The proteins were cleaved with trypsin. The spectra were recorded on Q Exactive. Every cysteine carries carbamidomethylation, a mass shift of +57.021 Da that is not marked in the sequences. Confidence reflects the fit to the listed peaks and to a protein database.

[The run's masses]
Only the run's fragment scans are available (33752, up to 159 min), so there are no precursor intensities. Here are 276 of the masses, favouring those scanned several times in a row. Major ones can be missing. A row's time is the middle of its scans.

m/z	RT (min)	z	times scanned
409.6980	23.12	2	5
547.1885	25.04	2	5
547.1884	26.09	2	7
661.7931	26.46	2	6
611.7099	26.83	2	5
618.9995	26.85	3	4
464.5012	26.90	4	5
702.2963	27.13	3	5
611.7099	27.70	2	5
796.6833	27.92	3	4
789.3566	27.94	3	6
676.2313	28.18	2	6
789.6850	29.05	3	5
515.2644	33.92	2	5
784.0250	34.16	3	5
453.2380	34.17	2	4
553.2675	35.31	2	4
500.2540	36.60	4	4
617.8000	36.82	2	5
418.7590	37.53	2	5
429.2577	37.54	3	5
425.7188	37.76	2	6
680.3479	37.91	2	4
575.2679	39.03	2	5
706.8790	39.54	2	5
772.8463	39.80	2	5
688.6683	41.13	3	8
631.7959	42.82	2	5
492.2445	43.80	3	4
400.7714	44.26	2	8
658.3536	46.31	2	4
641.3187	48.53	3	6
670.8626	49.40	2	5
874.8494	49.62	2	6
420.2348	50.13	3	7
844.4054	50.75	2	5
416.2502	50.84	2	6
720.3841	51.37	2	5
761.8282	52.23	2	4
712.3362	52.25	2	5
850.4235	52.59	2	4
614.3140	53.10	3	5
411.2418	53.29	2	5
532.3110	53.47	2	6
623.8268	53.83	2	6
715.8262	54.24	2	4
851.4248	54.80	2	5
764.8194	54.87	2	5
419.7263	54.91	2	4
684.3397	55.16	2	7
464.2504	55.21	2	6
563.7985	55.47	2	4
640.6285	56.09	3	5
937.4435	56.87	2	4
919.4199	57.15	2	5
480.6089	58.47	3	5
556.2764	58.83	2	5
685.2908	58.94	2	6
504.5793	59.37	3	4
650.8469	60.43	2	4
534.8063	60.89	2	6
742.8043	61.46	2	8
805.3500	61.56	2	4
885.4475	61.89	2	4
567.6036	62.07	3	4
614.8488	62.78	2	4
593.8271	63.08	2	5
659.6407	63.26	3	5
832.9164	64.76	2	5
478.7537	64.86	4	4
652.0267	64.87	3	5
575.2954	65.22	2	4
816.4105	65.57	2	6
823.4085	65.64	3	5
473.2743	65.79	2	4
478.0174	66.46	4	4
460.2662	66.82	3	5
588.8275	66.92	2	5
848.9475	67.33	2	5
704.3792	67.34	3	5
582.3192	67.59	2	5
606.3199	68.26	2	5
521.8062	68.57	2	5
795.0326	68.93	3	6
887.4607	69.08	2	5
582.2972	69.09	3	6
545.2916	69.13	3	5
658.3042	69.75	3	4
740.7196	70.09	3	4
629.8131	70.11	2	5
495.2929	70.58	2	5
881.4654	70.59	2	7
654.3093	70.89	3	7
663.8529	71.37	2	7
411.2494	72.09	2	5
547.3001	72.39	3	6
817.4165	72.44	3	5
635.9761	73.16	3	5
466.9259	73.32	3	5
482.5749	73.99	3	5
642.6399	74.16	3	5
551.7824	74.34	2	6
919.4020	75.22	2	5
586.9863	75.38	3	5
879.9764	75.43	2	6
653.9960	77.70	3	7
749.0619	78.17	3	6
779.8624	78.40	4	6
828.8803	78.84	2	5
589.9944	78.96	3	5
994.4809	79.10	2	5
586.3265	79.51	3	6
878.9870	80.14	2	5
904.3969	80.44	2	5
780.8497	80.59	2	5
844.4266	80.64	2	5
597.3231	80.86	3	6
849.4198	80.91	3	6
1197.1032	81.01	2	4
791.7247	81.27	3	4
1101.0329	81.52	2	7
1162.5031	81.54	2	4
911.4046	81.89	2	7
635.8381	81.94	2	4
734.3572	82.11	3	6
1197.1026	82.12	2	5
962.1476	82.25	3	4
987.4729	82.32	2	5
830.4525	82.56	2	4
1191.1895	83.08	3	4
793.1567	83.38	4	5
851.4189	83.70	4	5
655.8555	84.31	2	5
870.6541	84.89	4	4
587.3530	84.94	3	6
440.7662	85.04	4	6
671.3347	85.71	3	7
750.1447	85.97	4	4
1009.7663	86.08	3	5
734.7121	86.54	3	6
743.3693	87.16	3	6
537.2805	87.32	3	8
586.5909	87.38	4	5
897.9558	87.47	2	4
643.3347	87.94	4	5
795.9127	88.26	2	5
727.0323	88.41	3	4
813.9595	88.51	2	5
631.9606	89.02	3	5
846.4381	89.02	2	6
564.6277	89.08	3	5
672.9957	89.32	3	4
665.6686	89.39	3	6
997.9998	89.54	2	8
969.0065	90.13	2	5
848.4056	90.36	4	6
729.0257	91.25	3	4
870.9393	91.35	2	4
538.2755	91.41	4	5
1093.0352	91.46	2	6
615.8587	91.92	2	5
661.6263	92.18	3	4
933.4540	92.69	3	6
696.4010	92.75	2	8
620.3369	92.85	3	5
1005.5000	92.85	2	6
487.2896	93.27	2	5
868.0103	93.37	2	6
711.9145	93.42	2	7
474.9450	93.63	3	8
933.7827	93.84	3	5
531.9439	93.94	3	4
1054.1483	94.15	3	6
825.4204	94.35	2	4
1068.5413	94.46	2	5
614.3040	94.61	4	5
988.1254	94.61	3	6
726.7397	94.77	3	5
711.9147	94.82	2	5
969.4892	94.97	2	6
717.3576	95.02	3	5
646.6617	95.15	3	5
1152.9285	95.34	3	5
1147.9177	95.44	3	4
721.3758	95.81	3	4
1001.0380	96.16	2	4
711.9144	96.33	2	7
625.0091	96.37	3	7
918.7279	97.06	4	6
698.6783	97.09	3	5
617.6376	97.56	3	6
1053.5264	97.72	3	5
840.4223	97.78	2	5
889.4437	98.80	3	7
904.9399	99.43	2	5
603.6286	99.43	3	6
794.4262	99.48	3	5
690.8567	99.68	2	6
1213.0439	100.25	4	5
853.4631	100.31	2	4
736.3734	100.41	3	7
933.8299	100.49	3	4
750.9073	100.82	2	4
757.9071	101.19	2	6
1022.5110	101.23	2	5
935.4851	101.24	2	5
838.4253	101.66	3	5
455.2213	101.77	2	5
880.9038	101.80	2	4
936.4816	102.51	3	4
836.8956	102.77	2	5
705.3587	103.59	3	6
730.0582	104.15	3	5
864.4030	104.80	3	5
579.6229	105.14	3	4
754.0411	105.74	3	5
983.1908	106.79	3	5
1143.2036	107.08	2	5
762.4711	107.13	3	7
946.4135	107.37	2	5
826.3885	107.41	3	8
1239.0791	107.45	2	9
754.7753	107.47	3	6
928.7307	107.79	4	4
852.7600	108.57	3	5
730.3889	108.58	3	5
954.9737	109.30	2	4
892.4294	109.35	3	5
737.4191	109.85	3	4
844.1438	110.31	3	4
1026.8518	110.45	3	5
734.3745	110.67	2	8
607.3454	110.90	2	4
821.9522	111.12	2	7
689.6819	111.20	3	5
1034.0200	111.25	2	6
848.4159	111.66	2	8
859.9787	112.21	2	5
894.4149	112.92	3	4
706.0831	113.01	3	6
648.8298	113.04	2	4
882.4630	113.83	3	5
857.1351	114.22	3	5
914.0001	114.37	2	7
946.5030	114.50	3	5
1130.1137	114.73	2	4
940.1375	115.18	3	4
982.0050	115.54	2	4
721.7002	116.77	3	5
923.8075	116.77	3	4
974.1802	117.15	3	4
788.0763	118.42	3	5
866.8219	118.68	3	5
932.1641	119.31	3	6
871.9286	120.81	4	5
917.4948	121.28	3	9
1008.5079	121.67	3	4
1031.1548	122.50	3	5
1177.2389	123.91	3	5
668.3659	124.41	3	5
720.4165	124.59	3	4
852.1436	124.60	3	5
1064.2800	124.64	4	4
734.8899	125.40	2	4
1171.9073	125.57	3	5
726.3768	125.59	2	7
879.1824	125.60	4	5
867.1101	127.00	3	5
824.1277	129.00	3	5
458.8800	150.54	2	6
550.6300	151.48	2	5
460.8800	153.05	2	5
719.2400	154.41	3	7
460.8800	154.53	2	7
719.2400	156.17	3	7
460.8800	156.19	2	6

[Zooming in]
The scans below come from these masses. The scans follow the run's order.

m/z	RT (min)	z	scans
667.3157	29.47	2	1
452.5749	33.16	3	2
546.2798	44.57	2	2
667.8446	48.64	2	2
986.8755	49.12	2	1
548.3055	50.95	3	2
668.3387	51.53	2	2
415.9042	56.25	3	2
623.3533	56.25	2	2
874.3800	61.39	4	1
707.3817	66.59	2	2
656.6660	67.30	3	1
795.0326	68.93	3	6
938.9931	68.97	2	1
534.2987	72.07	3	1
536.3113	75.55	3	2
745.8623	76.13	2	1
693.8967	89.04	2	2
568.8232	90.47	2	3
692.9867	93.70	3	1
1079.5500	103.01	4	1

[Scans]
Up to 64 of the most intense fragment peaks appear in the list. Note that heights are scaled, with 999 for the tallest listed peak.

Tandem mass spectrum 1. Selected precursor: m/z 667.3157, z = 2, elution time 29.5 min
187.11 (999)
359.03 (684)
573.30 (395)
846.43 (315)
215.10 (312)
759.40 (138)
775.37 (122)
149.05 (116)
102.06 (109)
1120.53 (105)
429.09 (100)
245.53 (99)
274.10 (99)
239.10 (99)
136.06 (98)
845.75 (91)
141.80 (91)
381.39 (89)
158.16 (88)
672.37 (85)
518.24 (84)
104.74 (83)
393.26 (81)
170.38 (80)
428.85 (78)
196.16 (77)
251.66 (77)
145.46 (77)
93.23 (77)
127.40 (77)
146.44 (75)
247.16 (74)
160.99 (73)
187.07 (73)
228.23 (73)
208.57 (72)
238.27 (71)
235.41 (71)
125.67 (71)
Annotated peaks: 573.30 (y6), 672.37 (y7), 759.40 (y8), 846.43 (y9), 215.10 (b2), 187.11 (a2), 274.10 (internal SGE), 102.06 (immonium E)
First choice: DVSGESSVGTNGPK
Reliability: 0.90

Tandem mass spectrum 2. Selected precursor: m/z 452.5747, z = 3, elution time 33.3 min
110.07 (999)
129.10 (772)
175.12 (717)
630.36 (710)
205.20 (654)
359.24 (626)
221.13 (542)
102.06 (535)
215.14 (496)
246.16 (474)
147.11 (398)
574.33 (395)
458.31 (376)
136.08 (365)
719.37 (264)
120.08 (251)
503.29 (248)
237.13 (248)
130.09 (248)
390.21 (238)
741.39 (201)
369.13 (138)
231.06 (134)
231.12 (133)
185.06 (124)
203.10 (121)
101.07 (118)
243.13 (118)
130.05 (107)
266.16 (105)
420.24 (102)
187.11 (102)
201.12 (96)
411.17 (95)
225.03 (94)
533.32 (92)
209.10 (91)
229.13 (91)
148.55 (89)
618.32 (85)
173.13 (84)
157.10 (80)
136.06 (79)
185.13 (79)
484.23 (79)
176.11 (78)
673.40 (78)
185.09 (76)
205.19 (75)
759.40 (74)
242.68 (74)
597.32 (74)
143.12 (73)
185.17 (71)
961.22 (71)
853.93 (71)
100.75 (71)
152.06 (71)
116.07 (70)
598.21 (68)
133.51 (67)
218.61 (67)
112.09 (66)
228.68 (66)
Annotated peaks: 175.12 (y1), 246.16 (y2), 359.24 (y3), 458.31 (y4), 630.36 (y6), 759.40 (y7), 266.16 (b2), 484.23 (b4), 597.32 (b5), 229.13 (y2-NH3), 741.39 (y7-H2O), 420.24 (b4-CH4SO), 533.32 (b5-CH4SO), 102.06 (immonium E), 110.07 (immonium H), 112.09 (immonium R-NH3)
First choice: KHAM[Oxidation]IEGDVIAR
Reliability: 0.99

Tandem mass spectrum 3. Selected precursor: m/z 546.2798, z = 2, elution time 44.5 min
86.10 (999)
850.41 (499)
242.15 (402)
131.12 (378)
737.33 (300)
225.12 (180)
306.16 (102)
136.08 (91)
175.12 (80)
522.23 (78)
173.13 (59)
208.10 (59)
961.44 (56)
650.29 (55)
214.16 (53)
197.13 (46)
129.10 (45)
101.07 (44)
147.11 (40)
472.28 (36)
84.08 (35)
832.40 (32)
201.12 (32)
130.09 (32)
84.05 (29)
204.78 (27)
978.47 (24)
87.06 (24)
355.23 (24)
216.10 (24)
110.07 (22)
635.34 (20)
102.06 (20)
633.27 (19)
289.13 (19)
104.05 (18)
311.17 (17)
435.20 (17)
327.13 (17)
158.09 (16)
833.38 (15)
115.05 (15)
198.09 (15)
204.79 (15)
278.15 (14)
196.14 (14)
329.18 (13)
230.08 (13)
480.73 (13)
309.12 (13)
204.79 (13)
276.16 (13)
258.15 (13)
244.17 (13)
Annotated peaks: 175.12 (y1), 306.16 (y2), 435.20 (y3), 522.23 (y4), 650.29 (y5), 737.33 (y6), 850.41 (y7), 978.47 (y8), 242.15 (b2), 355.23 (b3), 158.09 (y1-NH3), 289.13 (y2-NH3), 633.27 (y5-NH3), 832.40 (y7-H2O), 833.38 (y7-NH3), 961.44 (y8-NH3), 480.73 (y8-H2O^2+), 225.12 (b2-NH3), 214.16 (a2), 173.13 (internal LS-CO), 198.09 (internal SQ-H2O), 201.12 (internal LS), 216.10 (internal SQ), 311.17 (internal QLS-H2O), 329.18 (internal QLS), 84.05 (immonium E-H2O), 86.10 (immonium L/I), 101.07 (immonium Q), 102.06 (immonium E), 104.05 (immonium M)
First choice: LQLSQSEMR
Reliability: 0.99

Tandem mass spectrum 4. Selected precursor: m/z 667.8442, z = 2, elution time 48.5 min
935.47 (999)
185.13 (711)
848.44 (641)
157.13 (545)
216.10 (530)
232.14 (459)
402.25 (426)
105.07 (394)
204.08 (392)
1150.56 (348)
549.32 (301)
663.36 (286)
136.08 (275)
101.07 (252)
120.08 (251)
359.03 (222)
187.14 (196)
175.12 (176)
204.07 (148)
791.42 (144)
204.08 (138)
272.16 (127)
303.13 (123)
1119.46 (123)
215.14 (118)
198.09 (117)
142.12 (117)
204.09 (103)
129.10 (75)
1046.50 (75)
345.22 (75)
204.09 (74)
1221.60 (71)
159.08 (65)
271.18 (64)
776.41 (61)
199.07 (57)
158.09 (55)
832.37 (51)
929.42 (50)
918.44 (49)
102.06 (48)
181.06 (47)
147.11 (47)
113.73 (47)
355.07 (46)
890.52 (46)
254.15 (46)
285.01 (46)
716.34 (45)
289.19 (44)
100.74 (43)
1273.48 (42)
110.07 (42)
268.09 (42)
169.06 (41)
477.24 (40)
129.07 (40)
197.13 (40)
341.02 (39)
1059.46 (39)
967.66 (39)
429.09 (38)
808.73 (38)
Annotated peaks: 175.12 (y1), 232.14 (y2), 345.22 (y3), 402.25 (y4), 549.32 (y5), 663.36 (y6), 791.42 (y7), 848.44 (y8), 935.47 (y9), 1150.56 (y11), 1221.60 (y12), 185.13 (b2), 272.16 (b3), 158.09 (y1-NH3), 918.44 (y9-NH3), 1046.50 (y10-NH3), 254.15 (b3-H2O), 157.13 (a2), 159.08 (internal AS), 198.09 (internal SQ-H2O), 216.10 (internal SQ), 303.13 (internal SQS), 101.07 (immonium Q), 120.08 (immonium F)
First choice: LASQSGQNFGLGR
Reliability: 0.99

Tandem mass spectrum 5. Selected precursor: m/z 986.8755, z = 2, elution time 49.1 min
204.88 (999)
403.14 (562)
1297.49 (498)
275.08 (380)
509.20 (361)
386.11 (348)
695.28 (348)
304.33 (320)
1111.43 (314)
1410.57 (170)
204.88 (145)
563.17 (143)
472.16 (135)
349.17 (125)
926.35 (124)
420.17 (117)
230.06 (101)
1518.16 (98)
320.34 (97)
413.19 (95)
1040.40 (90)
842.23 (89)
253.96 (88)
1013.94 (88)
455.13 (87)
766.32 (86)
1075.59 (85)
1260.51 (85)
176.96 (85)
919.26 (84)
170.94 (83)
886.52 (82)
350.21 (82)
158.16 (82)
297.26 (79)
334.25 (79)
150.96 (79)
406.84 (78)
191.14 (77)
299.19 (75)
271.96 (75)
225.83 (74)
Annotated peaks: 349.17 (y3), 509.20 (y4), 695.28 (y5), 766.32 (y6), 926.35 (y7), 1040.40 (y8), 1111.43 (y9), 1297.49 (y11), 1410.57 (y12), 275.08 (b2), 403.14 (b3), 563.17 (b4), 386.11 (b3-NH3)
First choice: CNQCIGEANCAWCSDK
Reliability: 0.99

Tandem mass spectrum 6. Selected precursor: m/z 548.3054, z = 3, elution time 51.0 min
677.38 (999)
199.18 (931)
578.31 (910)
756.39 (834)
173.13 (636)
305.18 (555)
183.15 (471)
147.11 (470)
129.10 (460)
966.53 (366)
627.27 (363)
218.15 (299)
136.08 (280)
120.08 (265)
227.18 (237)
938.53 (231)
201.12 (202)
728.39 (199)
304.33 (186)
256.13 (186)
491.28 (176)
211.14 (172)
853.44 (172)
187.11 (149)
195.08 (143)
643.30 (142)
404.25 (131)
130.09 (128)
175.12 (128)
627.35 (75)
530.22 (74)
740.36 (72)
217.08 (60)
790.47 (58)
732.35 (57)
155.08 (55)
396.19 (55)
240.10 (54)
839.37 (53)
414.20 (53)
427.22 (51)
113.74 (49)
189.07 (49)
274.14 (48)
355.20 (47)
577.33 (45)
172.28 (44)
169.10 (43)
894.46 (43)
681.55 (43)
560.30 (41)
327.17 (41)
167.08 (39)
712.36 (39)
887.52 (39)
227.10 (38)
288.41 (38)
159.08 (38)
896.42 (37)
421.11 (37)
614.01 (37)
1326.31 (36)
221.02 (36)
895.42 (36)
Annotated peaks: 147.11 (y1), 218.15 (y2), 305.18 (y3), 404.25 (y4), 491.28 (y5), 578.31 (y6), 677.38 (y7), 790.47 (y8), 887.52 (y9), 227.18 (b2), 627.35 (b5), 756.39 (b6), 853.44 (b7), 427.22 (b7^2+), 966.53 (b8), 129.10 (y1-H2O), 130.09 (y1-NH3), 201.12 (y2-NH3), 560.30 (y6-H2O), 199.18 (a2), 728.39 (a6), 938.53 (a8), 159.08 (internal SA), 169.10 (internal VS-H2O), 183.15 (internal PI-CO), 187.11 (internal VS), 211.14 (internal PI), 227.10 (internal EP), 256.13 (internal VSS-H2O), 274.14 (internal VSS), 530.22 (internal DREE)
First choice: LIDREEPIVSSVSAK
Reliability: 0.99

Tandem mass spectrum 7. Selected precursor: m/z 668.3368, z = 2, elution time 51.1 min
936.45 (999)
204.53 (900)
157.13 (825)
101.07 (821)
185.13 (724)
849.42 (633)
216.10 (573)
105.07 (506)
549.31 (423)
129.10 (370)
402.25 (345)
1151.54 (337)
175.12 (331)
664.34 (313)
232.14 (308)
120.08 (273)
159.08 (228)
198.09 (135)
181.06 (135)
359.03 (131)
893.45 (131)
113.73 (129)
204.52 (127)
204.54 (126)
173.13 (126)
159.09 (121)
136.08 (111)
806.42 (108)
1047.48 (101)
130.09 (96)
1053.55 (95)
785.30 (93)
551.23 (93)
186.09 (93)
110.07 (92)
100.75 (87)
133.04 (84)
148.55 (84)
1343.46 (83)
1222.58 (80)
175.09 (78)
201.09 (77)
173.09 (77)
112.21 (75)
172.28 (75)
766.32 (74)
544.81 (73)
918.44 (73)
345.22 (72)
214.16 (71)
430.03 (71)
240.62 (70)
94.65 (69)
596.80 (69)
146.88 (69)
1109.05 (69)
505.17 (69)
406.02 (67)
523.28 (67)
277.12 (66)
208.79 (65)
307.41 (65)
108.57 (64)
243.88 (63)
Against scan 4, the neutral mass is about 0.99 Da heavier. The peaks in common include scan 4's b2, y1, y2, y3, y4 and y5. Shifted by that mass: scan 4's y6 to 664.34, y8 to 849.42, y9 to 936.45, y11 to 1151.54, y12 to 1222.58.
Annotated peaks: 175.12 (y1), 232.14 (y2), 345.22 (y3), 402.25 (y4), 549.31 (y5), 664.34 (y6), 849.42 (y8), 936.45 (y9), 1151.54 (y11), 1222.58 (y12), 185.13 (b2), 918.44 (y9-H2O), 1047.48 (y10-NH3), 157.13 (a2), 159.08 (internal AS), 186.09 (internal GQ), 198.09 (internal SQ-H2O), 216.10 (internal SQ), 101.07 (immonium Q), 120.08 (immonium F)
First choice: LASQSGQN[Deamidated]FGLGR
Reliability: 0.99

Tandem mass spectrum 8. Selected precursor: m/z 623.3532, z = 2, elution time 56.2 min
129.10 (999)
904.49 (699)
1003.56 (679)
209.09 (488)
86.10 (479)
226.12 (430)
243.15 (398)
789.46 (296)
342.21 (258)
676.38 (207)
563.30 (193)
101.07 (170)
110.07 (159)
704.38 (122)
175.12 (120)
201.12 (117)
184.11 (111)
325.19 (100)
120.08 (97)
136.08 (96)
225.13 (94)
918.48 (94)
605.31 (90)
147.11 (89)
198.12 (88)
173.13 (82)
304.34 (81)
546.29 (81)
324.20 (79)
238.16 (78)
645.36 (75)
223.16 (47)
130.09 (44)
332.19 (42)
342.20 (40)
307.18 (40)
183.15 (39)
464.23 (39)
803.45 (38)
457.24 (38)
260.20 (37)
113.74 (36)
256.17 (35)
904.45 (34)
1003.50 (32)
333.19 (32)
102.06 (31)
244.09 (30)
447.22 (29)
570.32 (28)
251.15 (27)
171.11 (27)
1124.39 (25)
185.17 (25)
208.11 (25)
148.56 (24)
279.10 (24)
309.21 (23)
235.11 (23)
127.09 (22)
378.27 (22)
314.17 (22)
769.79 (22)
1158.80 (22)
Annotated peaks: 175.12 (y1), 333.19 (y3), 464.23 (y4), 563.30 (y5), 676.38 (y6), 789.46 (y7), 904.49 (y8), 1003.56 (y9), 243.15 (b2), 342.21 (b3), 457.24 (b4), 570.32 (b5), 225.13 (b2-H2O), 226.12 (b2-NH3), 324.20 (b3-H2O), 325.19 (b3-NH3), 342.20 (internal DLI), 86.10 (immonium L/I)
First choice: NKVDLIVMGTR
Reliability: 0.99

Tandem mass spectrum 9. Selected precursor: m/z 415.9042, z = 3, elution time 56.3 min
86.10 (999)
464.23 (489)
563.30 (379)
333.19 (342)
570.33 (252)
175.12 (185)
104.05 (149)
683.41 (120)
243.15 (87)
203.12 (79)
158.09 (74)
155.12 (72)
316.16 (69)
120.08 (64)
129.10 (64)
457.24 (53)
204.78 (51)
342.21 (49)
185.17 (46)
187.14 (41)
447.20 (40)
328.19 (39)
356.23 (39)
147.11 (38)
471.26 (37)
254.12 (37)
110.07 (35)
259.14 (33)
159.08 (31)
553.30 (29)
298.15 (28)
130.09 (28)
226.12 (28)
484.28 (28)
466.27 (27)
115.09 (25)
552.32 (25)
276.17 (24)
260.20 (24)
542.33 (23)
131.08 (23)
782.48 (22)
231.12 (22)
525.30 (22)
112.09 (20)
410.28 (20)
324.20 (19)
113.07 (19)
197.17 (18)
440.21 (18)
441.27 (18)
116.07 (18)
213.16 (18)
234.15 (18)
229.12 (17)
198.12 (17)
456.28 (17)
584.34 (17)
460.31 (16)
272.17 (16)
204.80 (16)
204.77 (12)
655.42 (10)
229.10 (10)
Same neutral mass as scan 8, at another charge and at about the same time. Shared peaks include that scan's b2, b3, b4, b5, y1, y3, y4 and y5.
Annotated peaks: 175.12 (y1), 276.17 (y2), 333.19 (y3), 464.23 (y4), 563.30 (y5), 243.15 (b2), 342.21 (b3), 457.24 (b4), 570.33 (b5), 683.41 (b6), 782.48 (b7), 158.09 (y1-NH3), 259.14 (y2-NH3), 316.16 (y3-NH3), 447.20 (y4-NH3), 226.12 (b2-NH3), 113.07 (b2-H2O^2+), 324.20 (b3-H2O), 440.21 (b4-NH3), 552.32 (b5-H2O), 553.30 (b5-NH3), 542.33 (a5), 655.42 (a6), 131.08 (internal GT-CO), 159.08 (internal GT), 185.17 (internal IV-CO), 203.12 (internal VM-CO), 213.16 (internal IV), 229.12 (internal DL), 231.12 (internal VM), 328.19 (internal VDL), 441.27 (internal VDLI), 456.28 (internal KVDL), 86.10 (immonium L/I), 104.05 (immonium M), 112.09 (immonium R-NH3)
First choice: NKVDLIVMGTR
Reliability: 0.99

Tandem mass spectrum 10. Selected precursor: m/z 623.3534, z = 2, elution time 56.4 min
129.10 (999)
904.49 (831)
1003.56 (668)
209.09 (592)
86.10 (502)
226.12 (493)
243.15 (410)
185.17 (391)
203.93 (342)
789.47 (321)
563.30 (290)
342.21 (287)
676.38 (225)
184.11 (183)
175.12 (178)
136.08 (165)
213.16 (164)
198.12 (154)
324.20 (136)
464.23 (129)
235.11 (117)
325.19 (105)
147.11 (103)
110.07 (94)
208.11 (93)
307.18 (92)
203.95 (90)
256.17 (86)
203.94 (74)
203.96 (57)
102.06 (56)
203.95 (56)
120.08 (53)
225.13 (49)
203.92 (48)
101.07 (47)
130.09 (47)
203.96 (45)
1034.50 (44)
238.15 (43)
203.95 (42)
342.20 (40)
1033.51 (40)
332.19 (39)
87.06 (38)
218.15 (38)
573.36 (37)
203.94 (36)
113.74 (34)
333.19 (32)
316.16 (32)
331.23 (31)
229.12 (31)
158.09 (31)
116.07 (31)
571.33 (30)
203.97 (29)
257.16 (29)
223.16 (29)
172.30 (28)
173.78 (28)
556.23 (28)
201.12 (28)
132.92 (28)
Same precursor as scan 8 and at about the same time. Recurring here: that scan's y1, y3, y4, y5, y6, y7, y8 and y9.
Annotated peaks: 175.12 (y1), 333.19 (y3), 464.23 (y4), 563.30 (y5), 676.38 (y6), 789.47 (y7), 904.49 (y8), 1003.56 (y9), 243.15 (b2), 342.21 (b3), 158.09 (y1-NH3), 316.16 (y3-NH3), 225.13 (b2-H2O), 226.12 (b2-NH3), 324.20 (b3-H2O), 325.19 (b3-NH3), 87.06 (a1), 185.17 (internal IV-CO), 201.12 (internal DL-CO), 213.16 (internal IV), 229.12 (internal DL), 342.20 (internal DLI), 86.10 (immonium L/I)
First choice: NKVDLIVMGTR
Reliability: 0.99

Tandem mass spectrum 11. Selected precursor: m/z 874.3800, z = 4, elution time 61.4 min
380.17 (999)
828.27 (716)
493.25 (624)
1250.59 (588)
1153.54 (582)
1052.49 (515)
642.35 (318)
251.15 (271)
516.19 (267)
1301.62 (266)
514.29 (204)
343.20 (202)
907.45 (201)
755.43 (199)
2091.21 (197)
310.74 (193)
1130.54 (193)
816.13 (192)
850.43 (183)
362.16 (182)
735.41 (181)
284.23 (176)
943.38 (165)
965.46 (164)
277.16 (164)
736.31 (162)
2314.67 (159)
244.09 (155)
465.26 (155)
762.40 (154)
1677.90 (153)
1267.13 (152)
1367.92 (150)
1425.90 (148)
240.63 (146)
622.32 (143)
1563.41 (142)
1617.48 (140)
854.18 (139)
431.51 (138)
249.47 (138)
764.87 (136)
Annotated peaks: 622.32 (y5), 735.41 (y6), 850.43 (y7), 965.46 (y8), 1052.49 (y9), 1153.54 (y10), 1250.59 (y11), 244.09 (b2), 516.19 (internal PTSDD)
First choice: ENPN[Deamidated]GQDASHAHPDLEAQDDTPTSDDLEQFAK selected as M+1
Reliability: 0.80

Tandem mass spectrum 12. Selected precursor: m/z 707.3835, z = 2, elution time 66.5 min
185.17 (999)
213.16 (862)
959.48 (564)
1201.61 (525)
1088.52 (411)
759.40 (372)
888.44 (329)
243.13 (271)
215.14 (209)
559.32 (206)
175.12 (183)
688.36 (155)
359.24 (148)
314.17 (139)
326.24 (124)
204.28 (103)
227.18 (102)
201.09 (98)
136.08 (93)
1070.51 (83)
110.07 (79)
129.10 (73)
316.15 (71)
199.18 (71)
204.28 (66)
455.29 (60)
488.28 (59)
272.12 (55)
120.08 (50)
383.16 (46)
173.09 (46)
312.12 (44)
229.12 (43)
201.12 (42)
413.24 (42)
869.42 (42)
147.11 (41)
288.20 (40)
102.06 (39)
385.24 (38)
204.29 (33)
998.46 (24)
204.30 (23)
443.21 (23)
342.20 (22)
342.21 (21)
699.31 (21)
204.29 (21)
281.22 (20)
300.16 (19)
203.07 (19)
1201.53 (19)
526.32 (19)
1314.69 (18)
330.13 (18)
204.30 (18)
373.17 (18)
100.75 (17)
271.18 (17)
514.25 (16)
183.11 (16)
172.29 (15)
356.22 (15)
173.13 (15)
Annotated peaks: 175.12 (y1), 288.20 (y2), 359.24 (y3), 488.28 (y4), 559.32 (y5), 688.36 (y6), 759.40 (y7), 888.44 (y8), 959.48 (y9), 1088.52 (y10), 1201.61 (y11), 1314.69 (y12), 213.16 (b2), 326.24 (b3), 455.29 (b4), 526.32 (b5), 271.18 (y2-NH3), 342.21 (y3-NH3), 1070.51 (y10-H2O), 185.17 (a2), 173.09 (internal EA-CO), 199.18 (internal IL-CO), 201.09 (internal EA), 215.14 (internal LE-CO), 227.18 (internal IL), 243.13 (internal LE), 272.12 (internal AEA), 312.12 (internal EAE-H2O), 314.17 (internal LEA), 330.13 (internal EAE), 356.22 (internal ILE), 443.21 (internal LEAE), 102.06 (immonium E)
First choice: VILEAEAEAEAIR
Reliability: 0.99

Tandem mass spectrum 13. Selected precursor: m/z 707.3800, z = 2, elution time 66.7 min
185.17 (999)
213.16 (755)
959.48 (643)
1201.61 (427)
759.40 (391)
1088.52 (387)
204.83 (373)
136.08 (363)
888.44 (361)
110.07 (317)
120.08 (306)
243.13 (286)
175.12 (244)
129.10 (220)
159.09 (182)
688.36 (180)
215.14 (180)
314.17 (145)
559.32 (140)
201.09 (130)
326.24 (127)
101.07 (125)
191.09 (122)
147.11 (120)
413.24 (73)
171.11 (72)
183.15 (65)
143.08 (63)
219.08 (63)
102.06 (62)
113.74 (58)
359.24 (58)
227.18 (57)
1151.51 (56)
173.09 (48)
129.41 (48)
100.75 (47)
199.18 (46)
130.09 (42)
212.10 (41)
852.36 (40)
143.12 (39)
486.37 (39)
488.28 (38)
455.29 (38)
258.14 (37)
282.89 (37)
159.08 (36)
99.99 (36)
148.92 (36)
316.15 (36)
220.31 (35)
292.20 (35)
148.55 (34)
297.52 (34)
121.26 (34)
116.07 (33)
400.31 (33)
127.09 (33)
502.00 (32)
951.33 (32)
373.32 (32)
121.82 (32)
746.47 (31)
The same precursor as scan 12 and at about the same time. Shared peaks include scan 12's y4, y5, y6, y7, y8, y9, y10 and y11.
Annotated peaks: 175.12 (y1), 359.24 (y3), 488.28 (y4), 559.32 (y5), 688.36 (y6), 759.40 (y7), 888.44 (y8), 959.48 (y9), 1088.52 (y10), 1201.61 (y11), 213.16 (b2), 326.24 (b3), 455.29 (b4), 185.17 (a2), 173.09 (internal EA-CO), 199.18 (internal IL-CO), 201.09 (internal EA), 215.14 (internal LE-CO), 227.18 (internal IL), 243.13 (internal LE), 314.17 (internal LEA), 102.06 (immonium E)
First choice: VILEAEAEAEAIR
Reliability: 0.99

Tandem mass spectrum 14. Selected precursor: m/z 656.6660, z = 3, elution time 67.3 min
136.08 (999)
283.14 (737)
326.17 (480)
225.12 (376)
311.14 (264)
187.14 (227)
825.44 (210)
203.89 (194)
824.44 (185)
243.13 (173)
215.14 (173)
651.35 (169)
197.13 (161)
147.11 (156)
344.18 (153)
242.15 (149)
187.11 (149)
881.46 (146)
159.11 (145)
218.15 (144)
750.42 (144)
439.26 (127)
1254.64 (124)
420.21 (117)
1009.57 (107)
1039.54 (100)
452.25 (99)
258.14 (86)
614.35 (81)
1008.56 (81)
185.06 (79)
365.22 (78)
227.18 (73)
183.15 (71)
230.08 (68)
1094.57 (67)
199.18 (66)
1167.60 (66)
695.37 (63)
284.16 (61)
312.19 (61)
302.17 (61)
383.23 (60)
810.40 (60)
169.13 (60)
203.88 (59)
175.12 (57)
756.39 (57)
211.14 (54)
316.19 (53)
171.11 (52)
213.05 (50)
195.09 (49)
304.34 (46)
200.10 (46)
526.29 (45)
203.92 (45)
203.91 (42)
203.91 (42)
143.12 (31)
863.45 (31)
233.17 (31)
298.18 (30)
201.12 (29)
Annotated peaks: 147.11 (y1), 218.15 (y2), 365.22 (y3), 452.25 (y4), 651.35 (y6), 750.42 (y7), 881.46 (y8), 1094.57 (y10), 311.14 (b2), 201.12 (y2-NH3), 863.45 (y8-H2O), 283.14 (a2), 143.12 (internal VA-CO), 171.11 (internal VA), 195.09 (internal GH), 200.10 (internal AQ), 242.15 (internal LQ), 136.08 (immonium Y)
First choice: YFLQQGHNVMVAQSFAK
Reliability: 0.99

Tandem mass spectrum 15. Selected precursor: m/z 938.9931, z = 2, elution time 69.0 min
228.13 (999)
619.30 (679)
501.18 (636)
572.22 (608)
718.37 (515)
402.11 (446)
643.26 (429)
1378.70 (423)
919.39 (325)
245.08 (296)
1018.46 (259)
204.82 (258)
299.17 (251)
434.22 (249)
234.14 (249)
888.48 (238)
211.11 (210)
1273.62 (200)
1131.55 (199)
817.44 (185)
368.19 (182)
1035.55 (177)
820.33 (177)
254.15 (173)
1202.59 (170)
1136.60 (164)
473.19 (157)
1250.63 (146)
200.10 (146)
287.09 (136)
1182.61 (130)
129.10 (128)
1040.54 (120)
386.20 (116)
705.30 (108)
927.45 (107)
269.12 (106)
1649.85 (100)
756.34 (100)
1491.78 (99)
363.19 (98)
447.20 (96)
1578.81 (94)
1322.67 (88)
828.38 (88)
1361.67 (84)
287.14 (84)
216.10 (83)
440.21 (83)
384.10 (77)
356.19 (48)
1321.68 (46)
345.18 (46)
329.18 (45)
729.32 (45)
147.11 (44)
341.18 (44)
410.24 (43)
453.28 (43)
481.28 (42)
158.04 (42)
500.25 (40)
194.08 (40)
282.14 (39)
Annotated peaks: 147.11 (y1), 234.14 (y2), 363.19 (y3), 434.22 (y4), 619.30 (y6), 718.37 (y7), 817.44 (y8), 888.48 (y9), 1035.55 (y10), 1136.60 (y11), 1250.63 (y12), 1321.68 (y13), 1378.70 (y14), 1491.78 (y15), 1578.81 (y16), 1649.85 (y17), 228.13 (b2), 299.17 (b3), 386.20 (b4), 129.10 (y1-H2O), 345.18 (y3-H2O), 1361.67 (y14-NH3), 211.11 (b2-NH3), 282.14 (b3-NH3), 368.19 (b4-H2O), 481.28 (b5-H2O), 200.10 (internal QA), 216.10 (internal NT), 269.12 (internal QAS-H2O), 287.14 (internal QAS), 329.18 (internal ASLG), 356.19 (internal LGAN)
First choice: VQASLGANTFAVVGQAESK
Reliability: 0.99

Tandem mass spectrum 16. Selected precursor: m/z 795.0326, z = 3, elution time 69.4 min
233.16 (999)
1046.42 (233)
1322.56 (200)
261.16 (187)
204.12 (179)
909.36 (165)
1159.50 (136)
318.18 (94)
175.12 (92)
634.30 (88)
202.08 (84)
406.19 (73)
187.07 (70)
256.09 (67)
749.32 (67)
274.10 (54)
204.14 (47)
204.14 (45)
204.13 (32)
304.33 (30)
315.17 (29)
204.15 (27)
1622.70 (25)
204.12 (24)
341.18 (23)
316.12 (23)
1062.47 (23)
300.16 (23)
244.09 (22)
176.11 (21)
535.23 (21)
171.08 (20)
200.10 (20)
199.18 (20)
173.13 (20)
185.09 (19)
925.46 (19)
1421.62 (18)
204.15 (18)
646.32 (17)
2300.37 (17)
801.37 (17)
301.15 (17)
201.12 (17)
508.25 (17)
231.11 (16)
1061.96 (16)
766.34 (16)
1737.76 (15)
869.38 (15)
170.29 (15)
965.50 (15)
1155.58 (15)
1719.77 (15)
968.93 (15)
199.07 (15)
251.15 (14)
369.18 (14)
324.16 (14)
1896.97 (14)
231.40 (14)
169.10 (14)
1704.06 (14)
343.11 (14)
Annotated peaks: 175.12 (y1), 406.19 (y3), 535.23 (y4), 634.30 (y5), 749.32 (y6), 909.36 (y7), 1046.42 (y8), 1159.50 (y9), 1322.56 (y10), 1421.62 (y11), 1622.70 (y13), 1061.96 (y18^2+), 261.16 (b2), 318.18 (b3), 233.16 (a2), 173.13 (internal SL-CO), 187.07 (internal GE), 201.12 (internal SL), 202.08 (internal NS), 251.15 (internal LH), 256.09 (internal GES-H2O), 274.10 (internal GES), 300.16 (internal IGE), 301.15 (internal SNV), 315.17 (internal SLN), 316.12 (internal NSN), 1062.47 (y18^2+ M+1)
First choice: FIGESLNSNVYLHCDVEACR
Reliability: 0.99

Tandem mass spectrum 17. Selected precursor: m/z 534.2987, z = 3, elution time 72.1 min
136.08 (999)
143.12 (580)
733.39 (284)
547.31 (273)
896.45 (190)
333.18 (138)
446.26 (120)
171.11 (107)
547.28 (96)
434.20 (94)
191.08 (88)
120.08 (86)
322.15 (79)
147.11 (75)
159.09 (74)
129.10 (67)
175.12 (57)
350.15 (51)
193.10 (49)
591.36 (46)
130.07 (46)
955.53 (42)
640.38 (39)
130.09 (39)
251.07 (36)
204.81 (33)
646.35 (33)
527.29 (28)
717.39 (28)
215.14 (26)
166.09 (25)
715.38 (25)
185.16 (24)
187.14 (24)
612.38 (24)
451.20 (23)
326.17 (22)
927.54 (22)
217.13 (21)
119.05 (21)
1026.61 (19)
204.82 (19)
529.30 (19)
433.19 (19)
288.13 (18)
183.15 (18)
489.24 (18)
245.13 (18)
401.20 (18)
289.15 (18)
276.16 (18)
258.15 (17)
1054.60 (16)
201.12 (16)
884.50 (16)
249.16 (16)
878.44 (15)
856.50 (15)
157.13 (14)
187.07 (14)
Annotated peaks: 175.12 (y1), 434.20 (y4), 547.28 (y5), 646.35 (y6), 717.39 (y7), 527.29 (b4), 640.38 (b5), 884.50 (b7), 955.53 (b8), 1054.60 (b9), 612.38 (a5), 856.50 (a7), 927.54 (a8), 1026.61 (a9), 120.08 (immonium F)
First choice: IREQLPFAVIGSDR
Reliability: 0.90
Probable co-eluting peptide: GLYWTLGEK/2 at m/z 533.78, with 147.11 (y1), 171.11 (b2), 276.16 (y2), 333.18 (y3), 446.26 (y4), 547.31 (y5), 733.39 (y6), 896.45 (y7)

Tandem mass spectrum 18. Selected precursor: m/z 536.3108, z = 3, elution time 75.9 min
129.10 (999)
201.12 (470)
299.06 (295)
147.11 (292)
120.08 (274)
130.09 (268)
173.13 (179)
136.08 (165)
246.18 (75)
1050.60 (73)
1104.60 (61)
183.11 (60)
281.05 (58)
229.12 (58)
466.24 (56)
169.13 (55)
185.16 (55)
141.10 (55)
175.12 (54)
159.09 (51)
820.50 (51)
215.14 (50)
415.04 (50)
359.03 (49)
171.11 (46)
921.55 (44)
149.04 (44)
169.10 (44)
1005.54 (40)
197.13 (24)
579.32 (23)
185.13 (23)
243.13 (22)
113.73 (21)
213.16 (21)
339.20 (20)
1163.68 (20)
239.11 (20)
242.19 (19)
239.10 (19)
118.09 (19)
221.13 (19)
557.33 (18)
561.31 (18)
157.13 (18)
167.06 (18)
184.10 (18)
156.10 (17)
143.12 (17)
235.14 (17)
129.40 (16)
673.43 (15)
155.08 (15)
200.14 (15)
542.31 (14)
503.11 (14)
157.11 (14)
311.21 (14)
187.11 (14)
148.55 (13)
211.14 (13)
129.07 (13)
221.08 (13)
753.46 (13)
Annotated peaks: 147.11 (y1), 246.18 (y2), 173.13 (y3^2+), 673.43 (y6), 820.50 (y7), 921.55 (y8), 1050.60 (y9), 1163.68 (y10), 229.12 (b2), 557.33 (b5), 129.10 (y1-H2O), 130.09 (y1-NH3), 339.20 (b3-H2O), 201.12 (a2), 120.08 (immonium F)
First choice: DLKSIETFTRAVVK
Reliability: 0.99

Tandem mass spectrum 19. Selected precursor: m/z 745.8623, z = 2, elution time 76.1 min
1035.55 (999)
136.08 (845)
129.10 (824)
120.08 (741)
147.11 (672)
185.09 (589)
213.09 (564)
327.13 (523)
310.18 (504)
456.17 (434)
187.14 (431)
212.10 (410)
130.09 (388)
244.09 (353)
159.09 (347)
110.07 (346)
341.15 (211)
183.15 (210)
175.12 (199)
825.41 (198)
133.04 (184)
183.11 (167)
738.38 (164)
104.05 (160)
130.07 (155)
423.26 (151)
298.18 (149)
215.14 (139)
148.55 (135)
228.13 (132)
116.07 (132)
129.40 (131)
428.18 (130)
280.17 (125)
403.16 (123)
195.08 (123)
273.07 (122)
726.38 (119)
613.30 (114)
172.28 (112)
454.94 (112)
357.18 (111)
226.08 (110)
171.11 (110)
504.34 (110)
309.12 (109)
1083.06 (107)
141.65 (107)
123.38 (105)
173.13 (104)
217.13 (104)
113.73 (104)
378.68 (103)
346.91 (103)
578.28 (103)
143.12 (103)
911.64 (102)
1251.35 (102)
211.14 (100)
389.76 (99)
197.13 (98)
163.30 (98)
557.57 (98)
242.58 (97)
Annotated peaks: 147.11 (y1), 310.18 (y2), 423.26 (y3), 738.38 (y5), 825.41 (y6), 1035.55 (y8), 213.09 (b2), 327.13 (b3), 456.17 (b4), 129.10 (y1-H2O), 130.09 (y1-NH3), 195.08 (b2-H2O), 309.12 (b3-H2O), 185.09 (a2), 428.18 (a4), 183.15 (internal PI-CO), 211.14 (internal PI), 212.10 (internal PN), 226.08 (internal NE-H2O), 244.09 (internal NE), 280.17 (internal PIS-H2O), 298.18 (internal PIS), 341.15 (internal PNE), 403.16 (internal SWE), 613.30 (internal PISWE), 726.38 (internal PISWEL), 136.08 (immonium Y), 159.09 (immonium W)
First choice: DPNEPISWELYK
Reliability: 0.99

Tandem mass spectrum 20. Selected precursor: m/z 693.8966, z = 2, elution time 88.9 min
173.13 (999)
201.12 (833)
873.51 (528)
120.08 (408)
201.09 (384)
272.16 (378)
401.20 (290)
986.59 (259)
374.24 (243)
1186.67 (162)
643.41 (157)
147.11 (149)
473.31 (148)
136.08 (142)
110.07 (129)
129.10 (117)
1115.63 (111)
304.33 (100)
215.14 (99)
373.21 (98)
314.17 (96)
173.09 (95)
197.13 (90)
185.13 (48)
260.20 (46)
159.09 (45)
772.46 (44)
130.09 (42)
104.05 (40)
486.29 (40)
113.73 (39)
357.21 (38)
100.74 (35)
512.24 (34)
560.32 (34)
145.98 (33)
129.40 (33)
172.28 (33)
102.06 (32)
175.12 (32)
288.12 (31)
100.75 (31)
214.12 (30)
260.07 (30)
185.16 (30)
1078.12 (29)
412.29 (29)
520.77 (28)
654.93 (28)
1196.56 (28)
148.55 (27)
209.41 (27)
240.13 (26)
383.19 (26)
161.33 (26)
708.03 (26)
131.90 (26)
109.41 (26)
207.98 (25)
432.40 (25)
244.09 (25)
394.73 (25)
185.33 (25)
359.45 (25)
Annotated peaks: 147.11 (y1), 260.20 (y2), 374.24 (y3), 473.31 (y4), 643.41 (y6), 772.46 (y7), 873.51 (y8), 986.59 (y9), 1115.63 (y10), 1186.67 (y11), 201.12 (b2), 272.16 (b3), 401.20 (b4), 129.10 (y1-H2O), 130.09 (y1-NH3), 357.21 (y3-NH3), 383.19 (b4-H2O), 173.13 (a2), 373.21 (a4), 173.09 (internal AE-CO), 185.13 (internal LA), 197.13 (internal IT-H2O), 201.09 (internal AE), 214.12 (internal VN), 215.14 (internal IT), 288.12 (internal TEG), 314.17 (internal LAE), 102.06 (immonium E)
First choice: SLAEITEGLVNLK
Reliability: 0.99

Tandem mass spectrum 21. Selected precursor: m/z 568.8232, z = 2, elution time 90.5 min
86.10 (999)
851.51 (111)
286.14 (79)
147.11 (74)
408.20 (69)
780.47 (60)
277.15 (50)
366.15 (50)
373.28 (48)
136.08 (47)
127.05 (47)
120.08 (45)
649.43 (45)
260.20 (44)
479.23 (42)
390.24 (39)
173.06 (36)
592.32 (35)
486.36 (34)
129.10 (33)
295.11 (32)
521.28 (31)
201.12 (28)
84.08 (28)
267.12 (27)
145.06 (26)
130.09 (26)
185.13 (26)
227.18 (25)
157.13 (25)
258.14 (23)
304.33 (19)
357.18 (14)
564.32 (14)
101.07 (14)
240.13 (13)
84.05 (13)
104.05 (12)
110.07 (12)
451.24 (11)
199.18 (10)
Annotated peaks: 147.11 (y1), 260.20 (y2), 373.28 (y3), 486.36 (y4), 649.43 (y5), 780.47 (y6), 851.51 (y7), 173.06 (b2), 286.14 (b3), 357.18 (b4), 129.10 (y1-H2O), 130.09 (y1-NH3), 145.06 (a2), 258.14 (a3), 157.13 (internal IA-CO), 185.13 (internal IA), 199.18 (internal LL-CO), 227.18 (internal LL), 267.12 (internal MY-CO), 277.15 (internal YL), 295.11 (internal MY), 366.15 (internal AMY), 390.24 (internal YLL), 408.20 (internal MYL), 479.23 (internal IAMY), 521.28 (internal MYLL), 84.08 (immonium K-NH3), 86.10 (immonium L/I), 104.05 (immonium M), 136.08 (immonium Y)
First choice: GDIAMYLLLK
Reliability: 0.98

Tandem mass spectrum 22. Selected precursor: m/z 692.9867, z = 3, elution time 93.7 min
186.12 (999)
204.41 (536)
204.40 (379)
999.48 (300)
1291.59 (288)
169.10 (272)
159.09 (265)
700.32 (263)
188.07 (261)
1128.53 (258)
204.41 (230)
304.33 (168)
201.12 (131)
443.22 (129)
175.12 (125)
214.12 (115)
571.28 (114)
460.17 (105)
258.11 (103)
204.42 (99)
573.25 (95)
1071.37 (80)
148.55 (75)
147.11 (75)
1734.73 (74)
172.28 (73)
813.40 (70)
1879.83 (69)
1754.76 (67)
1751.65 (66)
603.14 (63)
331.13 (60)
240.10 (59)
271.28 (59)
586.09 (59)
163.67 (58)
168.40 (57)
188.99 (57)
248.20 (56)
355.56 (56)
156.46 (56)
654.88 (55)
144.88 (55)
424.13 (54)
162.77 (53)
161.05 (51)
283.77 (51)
Annotated peaks: 175.12 (y1), 443.22 (y3), 571.28 (y4), 700.32 (y5), 813.40 (y6), 999.48 (y7), 1128.53 (y8), 1291.59 (y9), 214.12 (b2), 1754.76 (b14-NH3), 186.12 (a2), 240.10 (internal QE-H2O), 258.11 (internal QE), 331.13 (internal SDQ), 460.17 (internal SDQE), 159.09 (immonium W)
First choice: NVSDQELYEWIEQHMR
Reliability: 0.99

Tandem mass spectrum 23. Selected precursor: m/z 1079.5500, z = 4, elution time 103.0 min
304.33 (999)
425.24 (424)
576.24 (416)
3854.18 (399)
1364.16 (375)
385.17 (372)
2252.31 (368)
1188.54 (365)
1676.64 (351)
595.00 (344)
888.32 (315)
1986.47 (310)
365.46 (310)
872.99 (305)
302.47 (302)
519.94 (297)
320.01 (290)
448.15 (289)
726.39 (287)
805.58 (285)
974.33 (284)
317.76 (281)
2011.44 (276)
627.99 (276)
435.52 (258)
Annotated peaks: no assignments
First choice: not identified

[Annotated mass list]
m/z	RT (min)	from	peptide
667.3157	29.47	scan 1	DVSGESSVGTNGPK
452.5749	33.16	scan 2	KHAM[Oxidation]IEGDVIAR
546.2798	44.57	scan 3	LQLSQSEMR
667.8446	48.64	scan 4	LASQSGQNFGLGR
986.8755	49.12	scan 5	CNQCIGEANCAWCSDK
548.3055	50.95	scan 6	LIDREEPIVSSVSAK
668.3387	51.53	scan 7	LASQSGQN[Deamidated]FGLGR
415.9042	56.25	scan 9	NKVDLIVMGTR
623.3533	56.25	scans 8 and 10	NKVDLIVMGTR
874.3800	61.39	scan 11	ENPN[Deamidated]GQDASHAHPDLEAQDDTPTSDDLEQFAK selected as M+1 (uncertain)
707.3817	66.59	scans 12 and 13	VILEAEAEAEAIR
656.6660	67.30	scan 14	YFLQQGHNVMVAQSFAK
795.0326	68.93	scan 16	FIGESLNSNVYLHCDVEACR
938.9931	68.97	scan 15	VQASLGANTFAVVGQAESK
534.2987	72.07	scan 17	IREQLPFAVIGSDR
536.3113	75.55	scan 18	DLKSIETFTRAVVK
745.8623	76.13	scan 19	DPNEPISWELYK
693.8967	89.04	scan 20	SLAEITEGLVNLK
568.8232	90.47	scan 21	GDIAMYLLLK
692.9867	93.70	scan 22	NVSDQELYEWIEQHMR
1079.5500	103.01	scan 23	no label